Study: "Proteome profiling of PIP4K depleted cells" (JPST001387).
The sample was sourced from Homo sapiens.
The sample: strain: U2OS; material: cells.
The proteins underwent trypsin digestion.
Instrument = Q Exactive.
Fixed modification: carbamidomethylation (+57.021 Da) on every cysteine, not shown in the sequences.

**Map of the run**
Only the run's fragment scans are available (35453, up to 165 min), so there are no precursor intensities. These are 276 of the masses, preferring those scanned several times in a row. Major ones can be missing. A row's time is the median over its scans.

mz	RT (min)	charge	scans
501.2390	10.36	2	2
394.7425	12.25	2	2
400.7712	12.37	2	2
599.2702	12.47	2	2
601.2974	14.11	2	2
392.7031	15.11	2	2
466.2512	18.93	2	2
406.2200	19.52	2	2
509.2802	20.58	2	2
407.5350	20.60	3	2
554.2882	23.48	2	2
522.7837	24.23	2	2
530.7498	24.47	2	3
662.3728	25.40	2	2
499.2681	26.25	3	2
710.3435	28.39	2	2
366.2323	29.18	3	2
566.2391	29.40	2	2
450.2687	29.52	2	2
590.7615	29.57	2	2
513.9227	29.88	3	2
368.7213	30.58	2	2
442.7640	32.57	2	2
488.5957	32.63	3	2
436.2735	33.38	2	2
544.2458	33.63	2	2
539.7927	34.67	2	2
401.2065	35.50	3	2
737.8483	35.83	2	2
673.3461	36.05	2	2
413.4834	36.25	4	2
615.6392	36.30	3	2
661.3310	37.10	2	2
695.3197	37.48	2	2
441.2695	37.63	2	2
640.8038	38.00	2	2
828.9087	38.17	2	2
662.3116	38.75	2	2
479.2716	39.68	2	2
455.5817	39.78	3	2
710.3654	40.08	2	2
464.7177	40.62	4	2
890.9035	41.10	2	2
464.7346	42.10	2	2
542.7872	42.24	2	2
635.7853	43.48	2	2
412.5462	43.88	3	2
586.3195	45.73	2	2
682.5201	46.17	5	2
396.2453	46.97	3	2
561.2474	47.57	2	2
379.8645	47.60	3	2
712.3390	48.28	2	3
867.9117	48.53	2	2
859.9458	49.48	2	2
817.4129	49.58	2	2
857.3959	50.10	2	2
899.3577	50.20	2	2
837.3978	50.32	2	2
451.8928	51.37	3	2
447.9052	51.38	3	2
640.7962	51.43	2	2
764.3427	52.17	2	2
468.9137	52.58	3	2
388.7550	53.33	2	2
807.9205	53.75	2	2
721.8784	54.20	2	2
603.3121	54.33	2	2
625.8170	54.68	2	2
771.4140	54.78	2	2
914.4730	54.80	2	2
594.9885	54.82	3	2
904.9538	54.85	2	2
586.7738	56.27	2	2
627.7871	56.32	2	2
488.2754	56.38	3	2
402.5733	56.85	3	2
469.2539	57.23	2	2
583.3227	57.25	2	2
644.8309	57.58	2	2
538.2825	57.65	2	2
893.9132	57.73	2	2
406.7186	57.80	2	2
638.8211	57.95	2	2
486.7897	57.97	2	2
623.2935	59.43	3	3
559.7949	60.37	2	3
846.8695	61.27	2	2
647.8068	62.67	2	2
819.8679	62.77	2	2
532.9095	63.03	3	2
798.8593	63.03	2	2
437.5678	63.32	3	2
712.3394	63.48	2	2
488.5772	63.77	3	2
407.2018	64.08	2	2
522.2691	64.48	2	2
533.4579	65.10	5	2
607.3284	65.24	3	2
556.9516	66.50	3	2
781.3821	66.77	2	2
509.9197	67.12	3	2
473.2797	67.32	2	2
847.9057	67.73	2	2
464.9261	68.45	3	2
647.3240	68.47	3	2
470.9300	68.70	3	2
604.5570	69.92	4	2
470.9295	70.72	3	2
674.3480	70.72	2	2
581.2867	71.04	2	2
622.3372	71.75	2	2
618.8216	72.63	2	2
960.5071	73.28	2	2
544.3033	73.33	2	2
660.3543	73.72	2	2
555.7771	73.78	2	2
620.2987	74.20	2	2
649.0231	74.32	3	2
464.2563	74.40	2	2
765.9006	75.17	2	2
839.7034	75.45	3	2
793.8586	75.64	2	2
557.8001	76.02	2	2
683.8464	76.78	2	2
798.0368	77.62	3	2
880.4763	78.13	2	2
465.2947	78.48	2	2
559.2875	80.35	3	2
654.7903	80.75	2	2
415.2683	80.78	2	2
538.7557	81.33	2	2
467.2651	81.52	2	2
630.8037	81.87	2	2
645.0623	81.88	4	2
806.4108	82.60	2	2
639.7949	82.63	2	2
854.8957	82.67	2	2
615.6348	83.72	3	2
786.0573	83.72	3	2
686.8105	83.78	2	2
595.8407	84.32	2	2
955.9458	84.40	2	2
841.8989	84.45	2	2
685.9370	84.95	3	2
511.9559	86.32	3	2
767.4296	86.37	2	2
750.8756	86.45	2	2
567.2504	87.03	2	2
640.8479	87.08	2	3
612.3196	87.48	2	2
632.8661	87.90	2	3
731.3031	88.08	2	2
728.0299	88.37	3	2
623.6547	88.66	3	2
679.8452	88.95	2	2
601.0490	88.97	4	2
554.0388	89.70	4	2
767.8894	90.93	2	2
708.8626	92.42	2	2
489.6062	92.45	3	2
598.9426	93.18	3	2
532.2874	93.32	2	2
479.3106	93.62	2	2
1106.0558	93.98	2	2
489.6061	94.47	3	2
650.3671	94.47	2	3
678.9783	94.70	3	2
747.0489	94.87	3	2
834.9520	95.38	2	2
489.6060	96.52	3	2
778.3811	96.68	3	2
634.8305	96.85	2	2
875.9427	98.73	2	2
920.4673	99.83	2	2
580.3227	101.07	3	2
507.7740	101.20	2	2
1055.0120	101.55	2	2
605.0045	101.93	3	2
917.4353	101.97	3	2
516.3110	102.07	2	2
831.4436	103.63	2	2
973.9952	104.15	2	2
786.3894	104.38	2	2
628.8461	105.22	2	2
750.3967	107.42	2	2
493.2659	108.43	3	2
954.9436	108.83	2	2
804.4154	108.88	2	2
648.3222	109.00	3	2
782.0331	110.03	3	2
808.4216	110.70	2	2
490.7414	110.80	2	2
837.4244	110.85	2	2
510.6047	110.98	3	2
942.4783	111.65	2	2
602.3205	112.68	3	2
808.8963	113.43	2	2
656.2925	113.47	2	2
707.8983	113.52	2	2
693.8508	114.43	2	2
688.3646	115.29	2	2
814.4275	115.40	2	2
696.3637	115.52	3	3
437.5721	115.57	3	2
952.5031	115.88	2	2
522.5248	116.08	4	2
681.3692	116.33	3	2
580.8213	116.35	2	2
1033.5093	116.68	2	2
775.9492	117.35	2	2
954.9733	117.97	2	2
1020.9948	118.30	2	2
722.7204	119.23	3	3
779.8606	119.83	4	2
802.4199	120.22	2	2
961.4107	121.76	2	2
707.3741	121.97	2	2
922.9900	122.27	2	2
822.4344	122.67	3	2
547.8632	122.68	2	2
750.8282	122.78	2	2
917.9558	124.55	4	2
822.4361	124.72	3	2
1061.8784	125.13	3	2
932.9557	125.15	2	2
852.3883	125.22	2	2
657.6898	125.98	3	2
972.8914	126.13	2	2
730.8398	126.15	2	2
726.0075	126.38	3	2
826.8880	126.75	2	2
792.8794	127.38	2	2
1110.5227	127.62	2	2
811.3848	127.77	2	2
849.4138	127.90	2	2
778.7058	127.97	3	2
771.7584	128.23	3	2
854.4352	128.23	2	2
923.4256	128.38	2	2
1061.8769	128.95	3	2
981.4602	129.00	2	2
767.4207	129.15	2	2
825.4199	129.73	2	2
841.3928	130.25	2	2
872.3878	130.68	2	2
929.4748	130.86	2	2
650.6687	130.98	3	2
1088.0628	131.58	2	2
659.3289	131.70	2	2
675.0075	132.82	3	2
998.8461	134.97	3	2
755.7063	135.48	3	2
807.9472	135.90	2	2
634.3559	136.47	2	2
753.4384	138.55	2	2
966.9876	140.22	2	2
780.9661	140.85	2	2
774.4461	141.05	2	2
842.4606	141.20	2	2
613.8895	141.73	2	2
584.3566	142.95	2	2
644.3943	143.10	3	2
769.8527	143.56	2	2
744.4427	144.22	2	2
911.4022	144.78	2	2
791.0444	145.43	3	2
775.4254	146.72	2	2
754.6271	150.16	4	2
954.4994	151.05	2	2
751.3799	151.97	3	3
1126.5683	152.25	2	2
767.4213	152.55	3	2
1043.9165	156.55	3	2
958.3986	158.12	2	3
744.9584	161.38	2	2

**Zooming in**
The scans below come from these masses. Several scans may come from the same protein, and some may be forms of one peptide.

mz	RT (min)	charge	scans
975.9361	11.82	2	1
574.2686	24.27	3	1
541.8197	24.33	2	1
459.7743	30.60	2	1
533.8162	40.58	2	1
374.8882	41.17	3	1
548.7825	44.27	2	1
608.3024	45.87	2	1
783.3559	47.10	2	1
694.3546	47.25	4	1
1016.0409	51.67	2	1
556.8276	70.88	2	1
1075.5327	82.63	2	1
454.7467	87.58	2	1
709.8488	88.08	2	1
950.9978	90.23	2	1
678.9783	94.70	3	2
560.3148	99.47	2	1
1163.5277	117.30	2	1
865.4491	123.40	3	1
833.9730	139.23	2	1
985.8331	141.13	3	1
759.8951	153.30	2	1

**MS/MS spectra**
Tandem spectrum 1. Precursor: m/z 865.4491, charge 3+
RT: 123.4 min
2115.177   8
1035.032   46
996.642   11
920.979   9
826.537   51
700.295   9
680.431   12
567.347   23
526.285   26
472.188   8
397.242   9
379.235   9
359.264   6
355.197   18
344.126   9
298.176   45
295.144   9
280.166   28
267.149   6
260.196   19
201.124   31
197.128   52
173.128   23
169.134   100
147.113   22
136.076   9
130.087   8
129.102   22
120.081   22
Potential peptides:
1. PVTVEPMDQLDDEEGLPEKLVIK (prob. 0.90)
Protein: Non-POU domain-containing octamer-binding protein (NONO, Q15233)
Assigned peaks: 147.113 y1+, 260.196 y2+, 359.264 y3+, 826.537 y7+, 996.642 y9+, 920.979 y16++, 1035.032 y18++, 197.128 b2+, 298.176 b3+, 397.242 b4+, 526.285 b5+, 129.102 y1-H2O+, 130.087 y1-NH3+, 280.166 b3-H2O+, 379.235 b4-H2O+, 169.134 a2+, 173.128 internal VT-CO, 201.124 internal VT, 344.126 internal PMD, 355.197 internal PEK, 472.188 internal PMDQ, 567.347 internal PEKLV, 680.431 internal PEKLVI, 700.295 internal PMDQLD

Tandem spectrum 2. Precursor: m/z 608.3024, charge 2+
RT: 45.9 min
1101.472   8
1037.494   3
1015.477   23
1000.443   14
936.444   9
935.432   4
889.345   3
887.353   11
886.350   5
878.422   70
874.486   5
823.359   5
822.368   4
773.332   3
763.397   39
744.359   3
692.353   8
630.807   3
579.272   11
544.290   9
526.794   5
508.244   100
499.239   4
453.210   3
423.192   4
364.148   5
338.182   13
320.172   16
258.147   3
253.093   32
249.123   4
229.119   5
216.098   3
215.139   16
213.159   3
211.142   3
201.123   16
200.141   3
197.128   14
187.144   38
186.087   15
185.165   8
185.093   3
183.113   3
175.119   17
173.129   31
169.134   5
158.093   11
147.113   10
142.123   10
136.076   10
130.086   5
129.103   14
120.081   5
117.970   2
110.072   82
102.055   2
Potential peptides:
1. TSFTAEQLYR (prob. 0.30)
Protein: Ventral anterior homeobox 1 (VAX1, Q5SQQ9) (or a close relative), if the peptide is right
Assigned peaks: 175.119 y1+, 338.182 y2+, 508.244 b5+, 878.422 b8+, 158.093 y1-NH3+, 320.172 y2-H2O+, 102.055 imm. E, 120.081 imm. F, 136.076 imm. Y

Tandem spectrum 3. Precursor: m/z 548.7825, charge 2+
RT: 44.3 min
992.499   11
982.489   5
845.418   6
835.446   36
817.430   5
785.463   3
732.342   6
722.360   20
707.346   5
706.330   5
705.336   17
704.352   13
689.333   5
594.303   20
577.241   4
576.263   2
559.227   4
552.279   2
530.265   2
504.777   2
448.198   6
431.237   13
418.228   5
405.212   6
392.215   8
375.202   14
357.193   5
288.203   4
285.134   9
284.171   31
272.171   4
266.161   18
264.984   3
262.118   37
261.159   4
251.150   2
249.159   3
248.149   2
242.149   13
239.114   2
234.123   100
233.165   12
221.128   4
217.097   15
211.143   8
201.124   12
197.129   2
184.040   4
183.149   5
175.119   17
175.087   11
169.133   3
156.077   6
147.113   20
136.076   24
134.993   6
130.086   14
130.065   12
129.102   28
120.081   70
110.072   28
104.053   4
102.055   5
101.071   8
Potential peptides:
1. NFIQYFHK (prob. 0.99)
Protein: Eukaryotic translation initiation factor 3 subunit L (EIF3L, Q9Y262)
Assigned peaks: 147.113 y1+, 284.171 y2+, 431.237 y3+, 594.303 y4+, 722.360 y5+, 835.446 y6+, 418.228 y6++, 262.118 b2+, 375.202 b3+, 129.102 y1-H2O+, 130.086 y1-NH3+, 266.161 y2-H2O+, 705.336 y5-NH3+, 357.193 b3-H2O+, 234.123 a2+, 233.165 internal FI-CO, 242.149 internal IQ, 261.159 internal FI, 285.134 internal FH, 405.212 internal IQY, 448.198 internal YFH, 552.279 internal FIQY, 101.071 imm. Q, 110.072 imm. H, 120.081 imm. F, 136.076 imm. Y

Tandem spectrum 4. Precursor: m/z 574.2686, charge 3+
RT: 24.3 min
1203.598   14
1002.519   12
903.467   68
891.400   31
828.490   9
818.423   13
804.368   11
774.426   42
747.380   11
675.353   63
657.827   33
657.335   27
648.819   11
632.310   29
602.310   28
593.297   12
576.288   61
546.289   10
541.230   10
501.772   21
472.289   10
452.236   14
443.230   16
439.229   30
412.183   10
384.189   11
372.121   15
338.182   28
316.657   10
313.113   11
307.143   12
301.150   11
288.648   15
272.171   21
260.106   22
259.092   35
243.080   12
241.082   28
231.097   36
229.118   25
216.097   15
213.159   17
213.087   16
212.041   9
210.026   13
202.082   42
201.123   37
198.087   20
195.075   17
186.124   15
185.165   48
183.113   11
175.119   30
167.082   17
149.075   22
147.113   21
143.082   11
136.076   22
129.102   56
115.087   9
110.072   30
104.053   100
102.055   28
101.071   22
Potential peptides:
1. EEMQSNVEVVHTYR (prob. 0.99)
Protein: Protein NDRG1 (NDRG1, Q92597)
Assigned peaks: 175.119 y1+, 338.182 y2+, 439.229 y3+, 576.288 y4+, 288.648 y4++, 675.353 y5+, 774.426 y6+, 903.467 y7+, 452.236 y7++, 501.772 y8++, 1203.598 y10+, 602.310 y10++, 259.092 b2+, 443.230 y7-H2O++, 593.297 y10-H2O++, 657.827 y11-NH3++, 241.082 b2-H2O+, 372.121 b3-H2O+, 102.055 a1+, 231.097 a2+, 198.087 internal QS-H2O, 201.123 internal VE-CO, 202.082 internal SN, 216.097 internal QS, 229.118 internal VE, 260.106 internal MQ, 301.150 internal SNV, 101.071 imm. Q, 104.053 imm. M, 110.072 imm. H, 136.076 imm. Y

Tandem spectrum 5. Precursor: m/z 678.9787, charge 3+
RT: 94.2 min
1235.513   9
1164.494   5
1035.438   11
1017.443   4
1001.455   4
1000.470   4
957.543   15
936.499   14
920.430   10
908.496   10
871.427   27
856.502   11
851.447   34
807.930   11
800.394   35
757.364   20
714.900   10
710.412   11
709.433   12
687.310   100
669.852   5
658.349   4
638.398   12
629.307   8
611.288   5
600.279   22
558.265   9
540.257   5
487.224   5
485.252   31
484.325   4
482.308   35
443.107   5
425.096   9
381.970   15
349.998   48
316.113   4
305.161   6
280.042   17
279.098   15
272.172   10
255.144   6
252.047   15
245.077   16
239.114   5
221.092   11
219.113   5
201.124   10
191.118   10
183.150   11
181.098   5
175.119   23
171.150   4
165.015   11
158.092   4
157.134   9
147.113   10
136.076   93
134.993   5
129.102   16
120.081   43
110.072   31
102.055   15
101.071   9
Potential peptides:
1. AFTHTAQYDEAISDYFR (prob. 0.99)
Protein: Bifunctional purine biosynthesis protein ATIC (ATIC, P31939)
Assigned peaks: 175.119 y1+, 485.252 y3+, 600.279 y4+, 687.310 y5+, 800.394 y6+, 871.427 y7+, 1000.470 y8+, 219.113 b2+, 558.265 b5+, 629.307 b6+, 757.364 b7+, 920.430 b8+, 1035.438 b9+, 1164.494 b10+, 1235.513 b11+, 158.092 y1-NH3+, 305.161 y2-NH3+, 540.257 b5-H2O+, 611.288 b6-H2O+, 1017.443 b9-H2O+, 191.118 a2+, 201.124 internal IS, 239.114 internal TH, 245.077 internal DE, 279.098 internal YD, 316.113 internal DEA, 101.071 imm. Q, 102.055 imm. E, 110.072 imm. H, 120.081 imm. F, 136.076 imm. Y

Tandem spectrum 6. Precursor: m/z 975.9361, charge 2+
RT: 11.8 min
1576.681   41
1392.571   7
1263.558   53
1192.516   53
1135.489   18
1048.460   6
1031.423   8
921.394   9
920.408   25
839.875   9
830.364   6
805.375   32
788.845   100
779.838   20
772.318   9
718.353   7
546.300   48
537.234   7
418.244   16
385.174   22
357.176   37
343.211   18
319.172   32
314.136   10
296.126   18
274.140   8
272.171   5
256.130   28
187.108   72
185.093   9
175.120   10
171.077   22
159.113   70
Potential peptides:
1. SVSTPSEAGSQDSGDGAVGSR (prob. 0.99)
Protein: Cytoplasmic dynein 1 intermediate chain 2 (DYNC1I2, Q13409)
Assigned peaks: 175.120 y1+, 319.172 y3+, 418.244 y4+, 546.300 y6+, 718.353 y8+, 805.375 y9+, 920.408 y10+, 1048.460 y11+, 1135.489 y12+, 1192.516 y13+, 1263.558 y14+, 1576.681 y17+, 788.845 y17++, 187.108 b2+, 274.140 b3+, 779.838 y17-H2O++, 830.364 y18-H2O++, 256.130 b3-H2O+, 357.176 b4-H2O+, 159.113 a2+, 185.093 internal PS, 296.126 internal PSE-H2O, 314.136 internal PSE, 385.174 internal PSEA

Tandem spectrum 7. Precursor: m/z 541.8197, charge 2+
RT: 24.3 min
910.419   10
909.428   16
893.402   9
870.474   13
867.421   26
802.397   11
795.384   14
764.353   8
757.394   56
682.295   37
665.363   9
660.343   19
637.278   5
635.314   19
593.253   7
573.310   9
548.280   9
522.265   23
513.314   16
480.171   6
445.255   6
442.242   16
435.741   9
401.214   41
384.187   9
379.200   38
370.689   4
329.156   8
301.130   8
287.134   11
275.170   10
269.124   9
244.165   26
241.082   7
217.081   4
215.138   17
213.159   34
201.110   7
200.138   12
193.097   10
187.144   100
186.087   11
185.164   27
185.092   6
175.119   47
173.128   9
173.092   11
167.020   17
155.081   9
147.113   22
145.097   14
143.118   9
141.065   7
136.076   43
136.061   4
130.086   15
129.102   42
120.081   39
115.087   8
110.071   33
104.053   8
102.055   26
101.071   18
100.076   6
Potential peptides:
1. LVLPSQAQAR (prob. 0.99)
Protein: E1A-binding protein p400 (EP400, Q96L91)
Assigned peaks: 175.119 y1+, 445.255 y4+, 573.310 y5+, 660.343 y6+, 757.394 y7+, 379.200 y7++, 870.474 y8+, 435.741 y8++, 213.159 b2+, 370.689 y7-NH3++, 185.164 a2+, 269.124 internal SQA-H2O, 287.134 internal SQA, 384.187 internal PSQA, 101.071 imm. Q

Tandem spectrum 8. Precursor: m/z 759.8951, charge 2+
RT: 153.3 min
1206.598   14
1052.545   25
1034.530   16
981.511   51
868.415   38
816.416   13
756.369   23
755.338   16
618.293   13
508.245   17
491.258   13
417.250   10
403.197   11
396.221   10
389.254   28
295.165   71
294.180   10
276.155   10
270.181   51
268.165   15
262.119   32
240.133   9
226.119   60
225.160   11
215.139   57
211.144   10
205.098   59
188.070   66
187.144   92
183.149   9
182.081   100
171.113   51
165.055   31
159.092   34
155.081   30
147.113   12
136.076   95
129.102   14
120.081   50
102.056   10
Potential peptides:
1. IGVFSYGSGLAATLY (prob. 0.99)
Protein: Hydroxymethylglutaryl-CoA synthase, cytoplasmic (HMGCS1, Q01581)
Assigned peaks: 182.081 y1+, 295.165 y2+, 171.113 b2+, 270.181 b3+, 417.250 b4+, 868.415 b9+, 981.511 b10+, 1052.545 b11+, 1034.530 b11-H2O+, 389.254 a4+, 187.144 internal TL-CO, 215.139 internal TL, 120.081 imm. F, 136.076 imm. Y

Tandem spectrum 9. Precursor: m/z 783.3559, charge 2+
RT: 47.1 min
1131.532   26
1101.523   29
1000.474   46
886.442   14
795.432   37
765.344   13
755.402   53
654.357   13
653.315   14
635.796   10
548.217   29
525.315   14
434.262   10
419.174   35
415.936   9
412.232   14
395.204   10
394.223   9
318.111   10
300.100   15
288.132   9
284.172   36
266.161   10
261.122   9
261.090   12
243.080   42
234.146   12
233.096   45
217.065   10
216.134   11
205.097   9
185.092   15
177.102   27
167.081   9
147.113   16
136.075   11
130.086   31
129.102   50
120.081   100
Potential peptides:
1. EMGFTNMTEIQHK (prob. 0.99)
Protein: ATP-dependent RNA helicase DDX18 (DDX18, Q9NVP1)
Assigned peaks: 147.113 y1+, 284.172 y2+, 412.232 y3+, 525.315 y4+, 654.357 y5+, 755.402 y6+, 886.442 y7+, 1000.474 y8+, 1101.523 y9+, 653.315 y11++, 261.090 b2+, 318.111 b3+, 129.102 y1-H2O+, 130.086 y1-NH3+, 266.161 y2-H2O+, 395.204 y3-NH3+, 243.080 b2-H2O+, 300.100 b3-H2O+, 548.217 b5-H2O+, 233.096 a2+, 177.102 internal GF-CO, 205.097 internal GF, 120.081 imm. F

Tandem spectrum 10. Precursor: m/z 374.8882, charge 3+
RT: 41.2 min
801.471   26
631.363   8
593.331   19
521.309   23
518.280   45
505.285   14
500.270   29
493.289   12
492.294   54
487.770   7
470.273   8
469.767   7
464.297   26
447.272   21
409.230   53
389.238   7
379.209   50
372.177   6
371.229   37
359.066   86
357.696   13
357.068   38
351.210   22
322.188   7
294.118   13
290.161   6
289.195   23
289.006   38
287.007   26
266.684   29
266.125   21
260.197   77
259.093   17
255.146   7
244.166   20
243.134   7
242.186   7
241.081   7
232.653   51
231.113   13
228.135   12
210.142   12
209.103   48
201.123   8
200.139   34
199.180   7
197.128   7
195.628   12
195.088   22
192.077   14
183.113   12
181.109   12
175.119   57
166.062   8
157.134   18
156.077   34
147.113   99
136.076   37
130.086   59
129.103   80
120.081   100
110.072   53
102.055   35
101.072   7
Potential peptides:
1. LAHGLLEELK (prob. 0.99)
Protein: Stalled ribosome sensor GCN1 (GCN1, Q92616)
Assigned peaks: 147.113 y1+, 260.197 y2+, 389.238 y3+, 518.280 y4+, 631.363 y5+, 801.471 y7+, 469.767 y8++, 505.285 y9++, 322.188 b3+, 379.209 b4+, 492.294 b5+, 129.103 y1-H2O+, 130.086 y1-NH3+, 242.186 y2-H2O+, 371.229 y3-H2O+, 500.270 y4-H2O+, 157.134 a2+, 464.297 a5+, 266.125 internal AHG, 372.177 internal LEE, 102.055 imm. E, 110.072 imm. H, 470.273 y8++ isotope

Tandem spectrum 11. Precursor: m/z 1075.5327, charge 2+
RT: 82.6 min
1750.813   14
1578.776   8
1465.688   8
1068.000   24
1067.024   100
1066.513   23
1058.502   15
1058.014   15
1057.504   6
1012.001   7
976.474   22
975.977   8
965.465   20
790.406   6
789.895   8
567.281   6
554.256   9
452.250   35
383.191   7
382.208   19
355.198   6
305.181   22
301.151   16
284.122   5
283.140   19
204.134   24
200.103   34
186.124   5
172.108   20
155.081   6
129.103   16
Potential peptides:
1. QATVGDINTERPGMLDFTGK (prob. 0.99)
Protein: Acyl-CoA-binding protein (DBI, P07108)
Assigned peaks: 204.134 y2+, 305.181 y3+, 452.250 y4+, 567.281 y5+, 965.465 y9+, 1465.688 y13+, 1578.776 y14+, 789.895 y14++, 1750.813 y16+, 975.977 y18++, 200.103 b2+, 301.151 b3+, 129.103 y1-H2O+, 186.124 y2-H2O+, 283.140 b3-H2O+, 284.122 b3-NH3+, 382.208 b4-H2O+, 383.191 b4-NH3+, 554.256 b6-H2O+, 172.108 a2+, 1066.513 prec-H2O++, 1067.024 prec-NH3++, 155.081 internal PG

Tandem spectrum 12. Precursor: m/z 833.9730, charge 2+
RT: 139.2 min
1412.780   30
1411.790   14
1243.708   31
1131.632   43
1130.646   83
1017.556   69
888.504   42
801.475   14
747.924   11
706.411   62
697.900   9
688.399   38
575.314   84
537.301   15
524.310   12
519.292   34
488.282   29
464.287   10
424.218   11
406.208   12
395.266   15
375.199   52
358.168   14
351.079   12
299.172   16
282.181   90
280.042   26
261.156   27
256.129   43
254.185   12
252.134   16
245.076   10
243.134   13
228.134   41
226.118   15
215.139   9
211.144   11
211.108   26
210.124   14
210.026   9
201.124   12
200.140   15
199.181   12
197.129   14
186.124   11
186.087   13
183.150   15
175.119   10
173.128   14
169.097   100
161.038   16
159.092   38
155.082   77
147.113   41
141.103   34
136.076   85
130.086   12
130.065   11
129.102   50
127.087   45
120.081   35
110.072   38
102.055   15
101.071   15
Potential peptides:
1. GPTPAILESLISINNK (prob. 0.99)
Protein: Serine/threonine-protein kinase mTOR (MTOR, P42345)
Assigned peaks: 147.113 y1+, 261.156 y2+, 375.199 y3+, 488.282 y4+, 575.314 y5+, 688.399 y6+, 801.475 y7+, 1017.556 y9+, 1130.646 y10+, 706.411 y13++, 155.082 b2+, 256.129 b3+, 424.218 b5+, 537.301 b6+, 129.102 y1-H2O+, 130.086 y1-NH3+, 358.168 y3-NH3+, 697.900 y13-NH3++, 747.924 y14-H2O++, 406.208 b5-H2O+, 519.292 b6-H2O+, 127.087 a2+, 228.134 a3+, 141.103 internal PA-CO, 169.097 internal PA, 173.128 internal SL-CO, 201.124 internal SL, 215.139 internal LE-CO, 243.134 internal LE, 282.181 internal PAI, 395.266 internal PAIL, 524.310 internal PAILE, 102.055 imm. E

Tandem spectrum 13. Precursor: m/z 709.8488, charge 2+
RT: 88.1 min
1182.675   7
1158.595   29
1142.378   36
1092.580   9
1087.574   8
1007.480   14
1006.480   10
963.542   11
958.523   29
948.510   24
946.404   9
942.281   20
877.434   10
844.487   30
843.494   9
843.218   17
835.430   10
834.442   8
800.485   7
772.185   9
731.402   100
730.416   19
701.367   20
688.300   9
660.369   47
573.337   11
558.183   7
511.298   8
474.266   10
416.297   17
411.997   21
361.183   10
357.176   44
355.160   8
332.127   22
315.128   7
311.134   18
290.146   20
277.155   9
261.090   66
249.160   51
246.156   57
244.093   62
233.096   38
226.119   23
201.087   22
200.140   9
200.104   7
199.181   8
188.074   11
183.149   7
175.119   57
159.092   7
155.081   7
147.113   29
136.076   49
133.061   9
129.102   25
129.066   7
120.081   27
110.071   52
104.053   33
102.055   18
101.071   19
Potential peptides:
1. MEAENLASVIDAR (prob. 0.99)
Protein: U3 small nucleolar RNA-associated protein 25 homolog (UTP25, Q68CQ4)
Assigned peaks: 175.119 y1+, 246.156 y2+, 361.183 y3+, 474.266 y4+, 573.337 y5+, 660.369 y6+, 731.402 y7+, 844.487 y8+, 958.523 y9+, 1087.574 y10+, 1158.595 y11+, 261.090 b2+, 332.127 b3+, 688.300 b6+, 558.183 b5-NH3+, 233.096 a2+, 315.128 internal AEN, 357.176 internal ENL, 102.055 imm. E, 104.053 imm. M

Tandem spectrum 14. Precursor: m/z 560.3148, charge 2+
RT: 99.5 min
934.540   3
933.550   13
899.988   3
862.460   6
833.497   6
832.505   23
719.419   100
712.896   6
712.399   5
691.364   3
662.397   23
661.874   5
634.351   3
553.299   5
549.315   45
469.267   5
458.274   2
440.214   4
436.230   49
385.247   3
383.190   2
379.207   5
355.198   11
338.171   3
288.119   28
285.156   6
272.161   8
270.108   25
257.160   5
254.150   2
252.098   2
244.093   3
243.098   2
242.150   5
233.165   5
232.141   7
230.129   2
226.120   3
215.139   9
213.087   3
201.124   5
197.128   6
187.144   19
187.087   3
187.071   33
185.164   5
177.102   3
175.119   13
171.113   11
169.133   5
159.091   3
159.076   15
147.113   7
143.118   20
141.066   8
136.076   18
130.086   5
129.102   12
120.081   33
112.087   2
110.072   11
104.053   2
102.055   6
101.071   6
Potential peptides:
1. GETLGLIGFGR (prob. 0.90)
Protein: C-terminal-binding protein 2 (CTBP2, P56545)
Assigned peaks: 175.119 y1+, 232.141 y2+, 379.207 y3+, 436.230 y4+, 549.315 y5+, 662.397 y6+, 719.419 y7+, 832.505 y8+, 933.550 y9+, 187.071 b2+, 288.119 b3+, 458.274 y9-H2O++, 270.108 b3-H2O+, 383.190 b4-H2O+, 440.214 b5-H2O+, 553.299 b6-H2O+, 159.076 a2+, 143.118 internal LG-CO, 171.113 internal LG, 187.144 internal TL-CO, 197.128 internal TL-H2O, 215.139 internal TL, 254.150 internal TLG-H2O, 272.161 internal TLG, 385.247 internal TLGL, 102.055 imm. E, 112.087 imm. R-NH3, 120.081 imm. F

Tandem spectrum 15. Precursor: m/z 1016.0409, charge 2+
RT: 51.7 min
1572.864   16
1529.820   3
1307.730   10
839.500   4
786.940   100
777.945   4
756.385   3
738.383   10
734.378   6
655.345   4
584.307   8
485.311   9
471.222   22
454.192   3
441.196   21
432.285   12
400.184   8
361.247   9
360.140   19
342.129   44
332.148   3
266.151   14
Potential peptides:
1. [+42.0106]-SETVPPAPAASAAPEKPLAGK (prob. 0.90)
Protein: Histone H1.1 (H1-1, Q02539)
Assigned peaks: 485.311 y5+, 839.500 y8+, 1307.730 y14+, 1572.864 y17+, 786.940 y17++, 360.140 b3+, 342.129 b3-H2O+, 441.196 b4-H2O+, 332.148 a3+, 266.151 internal PPA

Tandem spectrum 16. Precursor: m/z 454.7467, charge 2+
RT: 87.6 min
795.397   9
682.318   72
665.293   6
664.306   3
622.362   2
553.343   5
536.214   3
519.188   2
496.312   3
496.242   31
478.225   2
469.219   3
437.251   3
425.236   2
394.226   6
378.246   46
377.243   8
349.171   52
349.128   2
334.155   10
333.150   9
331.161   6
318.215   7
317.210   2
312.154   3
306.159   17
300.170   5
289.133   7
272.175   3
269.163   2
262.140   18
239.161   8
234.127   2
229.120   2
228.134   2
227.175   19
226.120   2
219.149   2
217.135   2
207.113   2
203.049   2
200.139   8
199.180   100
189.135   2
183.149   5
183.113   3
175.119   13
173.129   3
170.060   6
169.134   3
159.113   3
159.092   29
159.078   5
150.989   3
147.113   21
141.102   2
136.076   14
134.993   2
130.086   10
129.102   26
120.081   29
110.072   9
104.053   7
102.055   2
Potential peptides:
1. LIWFSDK (prob. 0.99)
Protein: Probable E3 ubiquitin-protein ligase HERC4 (HERC4, Q5GLZ8)
Assigned peaks: 147.113 y1+, 262.140 y2+, 349.171 y3+, 496.242 y4+, 682.318 y5+, 795.397 y6+, 227.175 b2+, 129.102 y1-H2O+, 130.086 y1-NH3+, 331.161 y3-H2O+, 478.225 y4-H2O+, 664.306 y5-H2O+, 665.293 y5-NH3+, 333.150 y5-NH3++, 199.180 a2+, 272.175 internal IW-CO, 300.170 internal IW, 306.159 internal WF-CO, 334.155 internal WF, 536.214 internal WFSD, 120.081 imm. F, 159.092 imm. W

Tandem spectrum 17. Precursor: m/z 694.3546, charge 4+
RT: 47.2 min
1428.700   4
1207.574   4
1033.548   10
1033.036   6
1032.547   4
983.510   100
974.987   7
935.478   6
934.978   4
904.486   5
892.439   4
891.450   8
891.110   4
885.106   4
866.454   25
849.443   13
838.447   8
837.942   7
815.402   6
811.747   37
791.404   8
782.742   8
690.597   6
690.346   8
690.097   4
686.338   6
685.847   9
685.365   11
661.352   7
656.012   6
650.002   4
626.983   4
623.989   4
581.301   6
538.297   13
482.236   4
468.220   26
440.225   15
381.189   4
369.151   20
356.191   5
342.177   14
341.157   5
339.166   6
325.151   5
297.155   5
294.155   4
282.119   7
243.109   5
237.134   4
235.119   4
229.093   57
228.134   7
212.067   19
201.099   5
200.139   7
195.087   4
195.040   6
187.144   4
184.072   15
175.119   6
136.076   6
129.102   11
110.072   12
Potential peptides:
1. NNISSGHVPHGPLTRPSEQLDYLSR (prob. 0.90)
Protein: Double-stranded RNA-binding protein Staufen homolog 1 (STAU1, O95793)
Assigned peaks: 175.119 y1+, 538.297 y4+, 837.942 y14++, 866.454 y15++, 934.978 y16++, 983.510 y17++, 656.012 y17+++, 1033.036 y18++, 782.742 y21+++, 811.747 y22+++, 849.443 y23+++, 229.093 b2+, 342.177 b3+, 974.987 y17-NH3++, 212.067 b2-NH3+, 325.151 b3-NH3+, 201.099 a2+, 690.097 prec-NH3++++, 195.087 internal GH, 200.139 internal NI-CO, 228.134 internal NI, 235.119 internal PH, 237.134 internal HV, 282.119 internal SGH, 294.155 internal GHV, 369.151 internal SSGH, 381.189 internal SGHV, 110.072 imm. H, 136.076 imm. Y, 690.346 prec-NH3++++ isotope, 690.597 prec-NH3++++ 2nd isotope, 838.447 y14++ isotope, 935.478 y16++ isotope

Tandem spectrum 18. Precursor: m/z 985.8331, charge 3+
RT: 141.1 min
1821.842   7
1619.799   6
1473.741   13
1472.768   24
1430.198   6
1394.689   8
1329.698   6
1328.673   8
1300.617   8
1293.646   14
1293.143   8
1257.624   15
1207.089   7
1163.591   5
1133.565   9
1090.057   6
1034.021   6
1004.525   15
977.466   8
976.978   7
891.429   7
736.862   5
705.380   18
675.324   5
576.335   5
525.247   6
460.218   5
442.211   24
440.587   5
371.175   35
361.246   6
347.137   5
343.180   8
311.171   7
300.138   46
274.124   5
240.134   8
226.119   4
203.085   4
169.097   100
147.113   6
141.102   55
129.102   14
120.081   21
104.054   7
Potential peptides:
1. PAMAATSFILMTTFPNKELADESQTLK (prob. 0.99)
Protein: NSFL1 cofactor p47 (NSFL1C, Q9UNZ2)
Assigned peaks: 147.113 y1+, 361.246 y3+, 576.335 y5+, 705.380 y6+, 891.429 y8+, 1004.525 y9+, 1133.565 y10+, 1472.768 y13+, 1619.799 y14+, 976.978 y17++, 1090.057 y19++, 1163.591 y20++, 1257.624 y22++, 1293.143 y23++, 1328.673 y24++, 169.097 b2+, 300.138 b3+, 371.175 b4+, 442.211 b5+, 129.102 y1-H2O+, 525.247 b6-H2O+, 141.102 a2+, 343.180 a4+, 203.085 internal AM, 274.124 internal AMA, 460.218 internal TFPN, 104.054 imm. M, 120.081 imm. F, 1293.646 y23++ isotope

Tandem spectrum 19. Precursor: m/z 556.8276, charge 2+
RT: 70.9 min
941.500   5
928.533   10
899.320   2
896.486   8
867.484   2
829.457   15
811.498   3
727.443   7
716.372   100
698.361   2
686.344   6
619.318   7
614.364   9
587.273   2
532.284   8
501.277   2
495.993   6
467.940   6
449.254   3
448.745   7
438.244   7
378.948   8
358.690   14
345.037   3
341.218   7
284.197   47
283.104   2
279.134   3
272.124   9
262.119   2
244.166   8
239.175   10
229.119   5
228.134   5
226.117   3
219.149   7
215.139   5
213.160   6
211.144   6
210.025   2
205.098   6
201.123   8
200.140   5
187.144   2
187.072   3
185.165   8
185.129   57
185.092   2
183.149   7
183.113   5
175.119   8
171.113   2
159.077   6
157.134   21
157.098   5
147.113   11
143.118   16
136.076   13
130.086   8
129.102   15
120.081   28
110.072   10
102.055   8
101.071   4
Potential peptides:
1. ALVLPSPRPY (prob. 0.99)
Protein: DNA ligase 1 (LIG1, P18858)
Assigned peaks: 279.134 y2+, 532.284 y4+, 619.318 y5+, 716.372 y6+, 358.690 y6++, 829.457 y7+, 928.533 y8+, 185.129 b2+, 284.197 b3+, 698.361 y6-H2O+, 157.134 a2+, 157.098 internal PS-CO, 183.149 internal LP-CO, 185.092 internal PS, 185.165 internal LV-CO, 211.144 internal LP, 213.160 internal LV, 438.244 internal PSPR, 136.076 imm. Y

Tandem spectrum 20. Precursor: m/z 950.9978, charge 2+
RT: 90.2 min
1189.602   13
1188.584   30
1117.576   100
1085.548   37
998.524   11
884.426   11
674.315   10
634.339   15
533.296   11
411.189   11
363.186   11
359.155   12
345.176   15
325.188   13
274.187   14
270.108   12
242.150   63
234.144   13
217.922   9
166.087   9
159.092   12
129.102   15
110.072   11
Potential peptides:
1. AGLLTEQAPGDTLTAVESK (prob. 0.90)
Protein: Vacuolar protein sorting-associated protein 33B (VPS33B, Q9H267)
Assigned peaks: 234.144 y2+, 363.186 y3+, 533.296 y5+, 634.339 y6+, 1117.576 y11+, 242.150 b3+, 129.102 y1-H2O+, 345.176 y3-H2O+, 270.108 internal PGD, 359.155 internal TEQ

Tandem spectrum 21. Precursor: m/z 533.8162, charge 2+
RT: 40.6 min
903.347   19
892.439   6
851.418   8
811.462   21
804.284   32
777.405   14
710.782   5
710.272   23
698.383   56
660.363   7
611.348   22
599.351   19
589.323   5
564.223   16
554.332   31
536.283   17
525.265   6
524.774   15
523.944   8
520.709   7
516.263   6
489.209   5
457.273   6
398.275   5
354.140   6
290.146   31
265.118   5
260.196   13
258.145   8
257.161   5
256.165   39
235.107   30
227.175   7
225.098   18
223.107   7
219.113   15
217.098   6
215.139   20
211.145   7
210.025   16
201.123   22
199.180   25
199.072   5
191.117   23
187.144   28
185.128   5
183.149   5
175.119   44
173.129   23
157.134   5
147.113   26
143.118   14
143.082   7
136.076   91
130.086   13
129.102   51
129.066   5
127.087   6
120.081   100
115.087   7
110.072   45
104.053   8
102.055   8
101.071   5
Potential peptides:
1. AALLSGPPGVGK (prob. 0.99)
Protein: Replication factor C subunit 1 (RFC1, P35251)
Assigned peaks: 147.113 y1+, 457.273 y5+, 554.332 y6+, 611.348 y7+, 698.383 y8+, 811.462 y9+, 143.082 b2+, 256.165 b3+, 129.102 y1-H2O+, 130.086 y1-NH3+, 115.087 a2+

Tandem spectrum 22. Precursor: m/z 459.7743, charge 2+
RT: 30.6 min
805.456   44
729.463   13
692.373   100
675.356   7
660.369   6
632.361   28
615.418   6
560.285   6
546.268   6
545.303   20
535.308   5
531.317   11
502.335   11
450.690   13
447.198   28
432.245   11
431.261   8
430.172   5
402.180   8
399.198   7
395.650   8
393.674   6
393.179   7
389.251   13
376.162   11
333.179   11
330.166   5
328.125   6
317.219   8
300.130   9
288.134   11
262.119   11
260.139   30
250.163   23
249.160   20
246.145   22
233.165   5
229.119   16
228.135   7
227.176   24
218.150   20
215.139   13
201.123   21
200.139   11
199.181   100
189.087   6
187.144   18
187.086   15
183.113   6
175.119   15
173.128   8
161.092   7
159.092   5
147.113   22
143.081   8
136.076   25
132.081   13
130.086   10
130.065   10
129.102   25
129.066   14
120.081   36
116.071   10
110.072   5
Potential peptides:
1. ILFNNAVK (prob. 0.95)
Protein: Asparagine synthetase [glutamine-hydrolyzing] (ASNS, P08243)
Assigned peaks: 147.113 y1+, 317.219 y3+, 431.261 y4+, 545.303 y5+, 692.373 y6+, 805.456 y7+, 227.176 b2+, 129.102 y1-H2O+, 130.086 y1-NH3+, 199.181 a2+, 300.130 internal NNA, 376.162 internal FNN, 399.198 internal NNAV, 447.198 internal FNNA, 120.081 imm. F
Probable second peptide in the scan: TWTVVDAK (2+, m/z 460.25): 218.150 y2+, 288.134 b2+, 333.179 y3+, 432.245 y4+, 531.317 y5+, 632.361 y6+

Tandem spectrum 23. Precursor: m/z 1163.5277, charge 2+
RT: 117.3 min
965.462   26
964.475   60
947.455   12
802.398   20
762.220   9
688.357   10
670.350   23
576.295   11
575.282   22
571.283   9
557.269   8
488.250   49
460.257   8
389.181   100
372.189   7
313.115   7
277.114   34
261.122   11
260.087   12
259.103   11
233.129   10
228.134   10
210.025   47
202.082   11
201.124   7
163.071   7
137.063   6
Potential peptides: unassigned

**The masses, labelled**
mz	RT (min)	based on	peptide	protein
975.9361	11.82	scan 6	SVSTPSEAGSQDSGDGAVGSR	DYNC1I2
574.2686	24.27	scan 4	EEMQSNVEVVHTYR	NDRG1
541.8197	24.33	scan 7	LVLPSQAQAR	EP400
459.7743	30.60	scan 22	ILFNNAVK	ASNS
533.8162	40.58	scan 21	AALLSGPPGVGK	RFC1
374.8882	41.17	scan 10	LAHGLLEELK	GCN1
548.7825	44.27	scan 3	NFIQYFHK	EIF3L
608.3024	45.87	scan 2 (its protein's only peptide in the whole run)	TSFTAEQLYR (only a guess)	VAX1 (or a close relative), if the peptide is right (rests on one peptide)
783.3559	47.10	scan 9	EMGFTNMTEIQHK	DDX18
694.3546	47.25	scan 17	NNISSGHVPHGPLTRPSEQLDYLSR	STAU1
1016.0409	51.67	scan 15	[+42.0106]-SETVPPAPAASAAPEKPLAGK	H1-1
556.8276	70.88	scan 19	ALVLPSPRPY	LIG1
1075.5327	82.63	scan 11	QATVGDINTERPGMLDFTGK	DBI
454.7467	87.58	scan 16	LIWFSDK	HERC4
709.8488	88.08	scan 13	MEAENLASVIDAR	UTP25
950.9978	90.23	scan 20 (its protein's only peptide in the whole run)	AGLLTEQAPGDTLTAVESK	VPS33B (rests on one peptide)
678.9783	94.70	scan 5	AFTHTAQYDEAISDYFR	ATIC
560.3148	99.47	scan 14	GETLGLIGFGR	CTBP2
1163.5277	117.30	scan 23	unassigned	-
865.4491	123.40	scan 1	PVTVEPMDQLDDEEGLPEKLVIK	NONO
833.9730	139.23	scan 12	GPTPAILESLISINNK	MTOR
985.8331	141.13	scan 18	PAMAATSFILMTTFPNKELADESQTLK	NSFL1C
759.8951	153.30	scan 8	IGVFSYGSGLAATLY	HMGCS1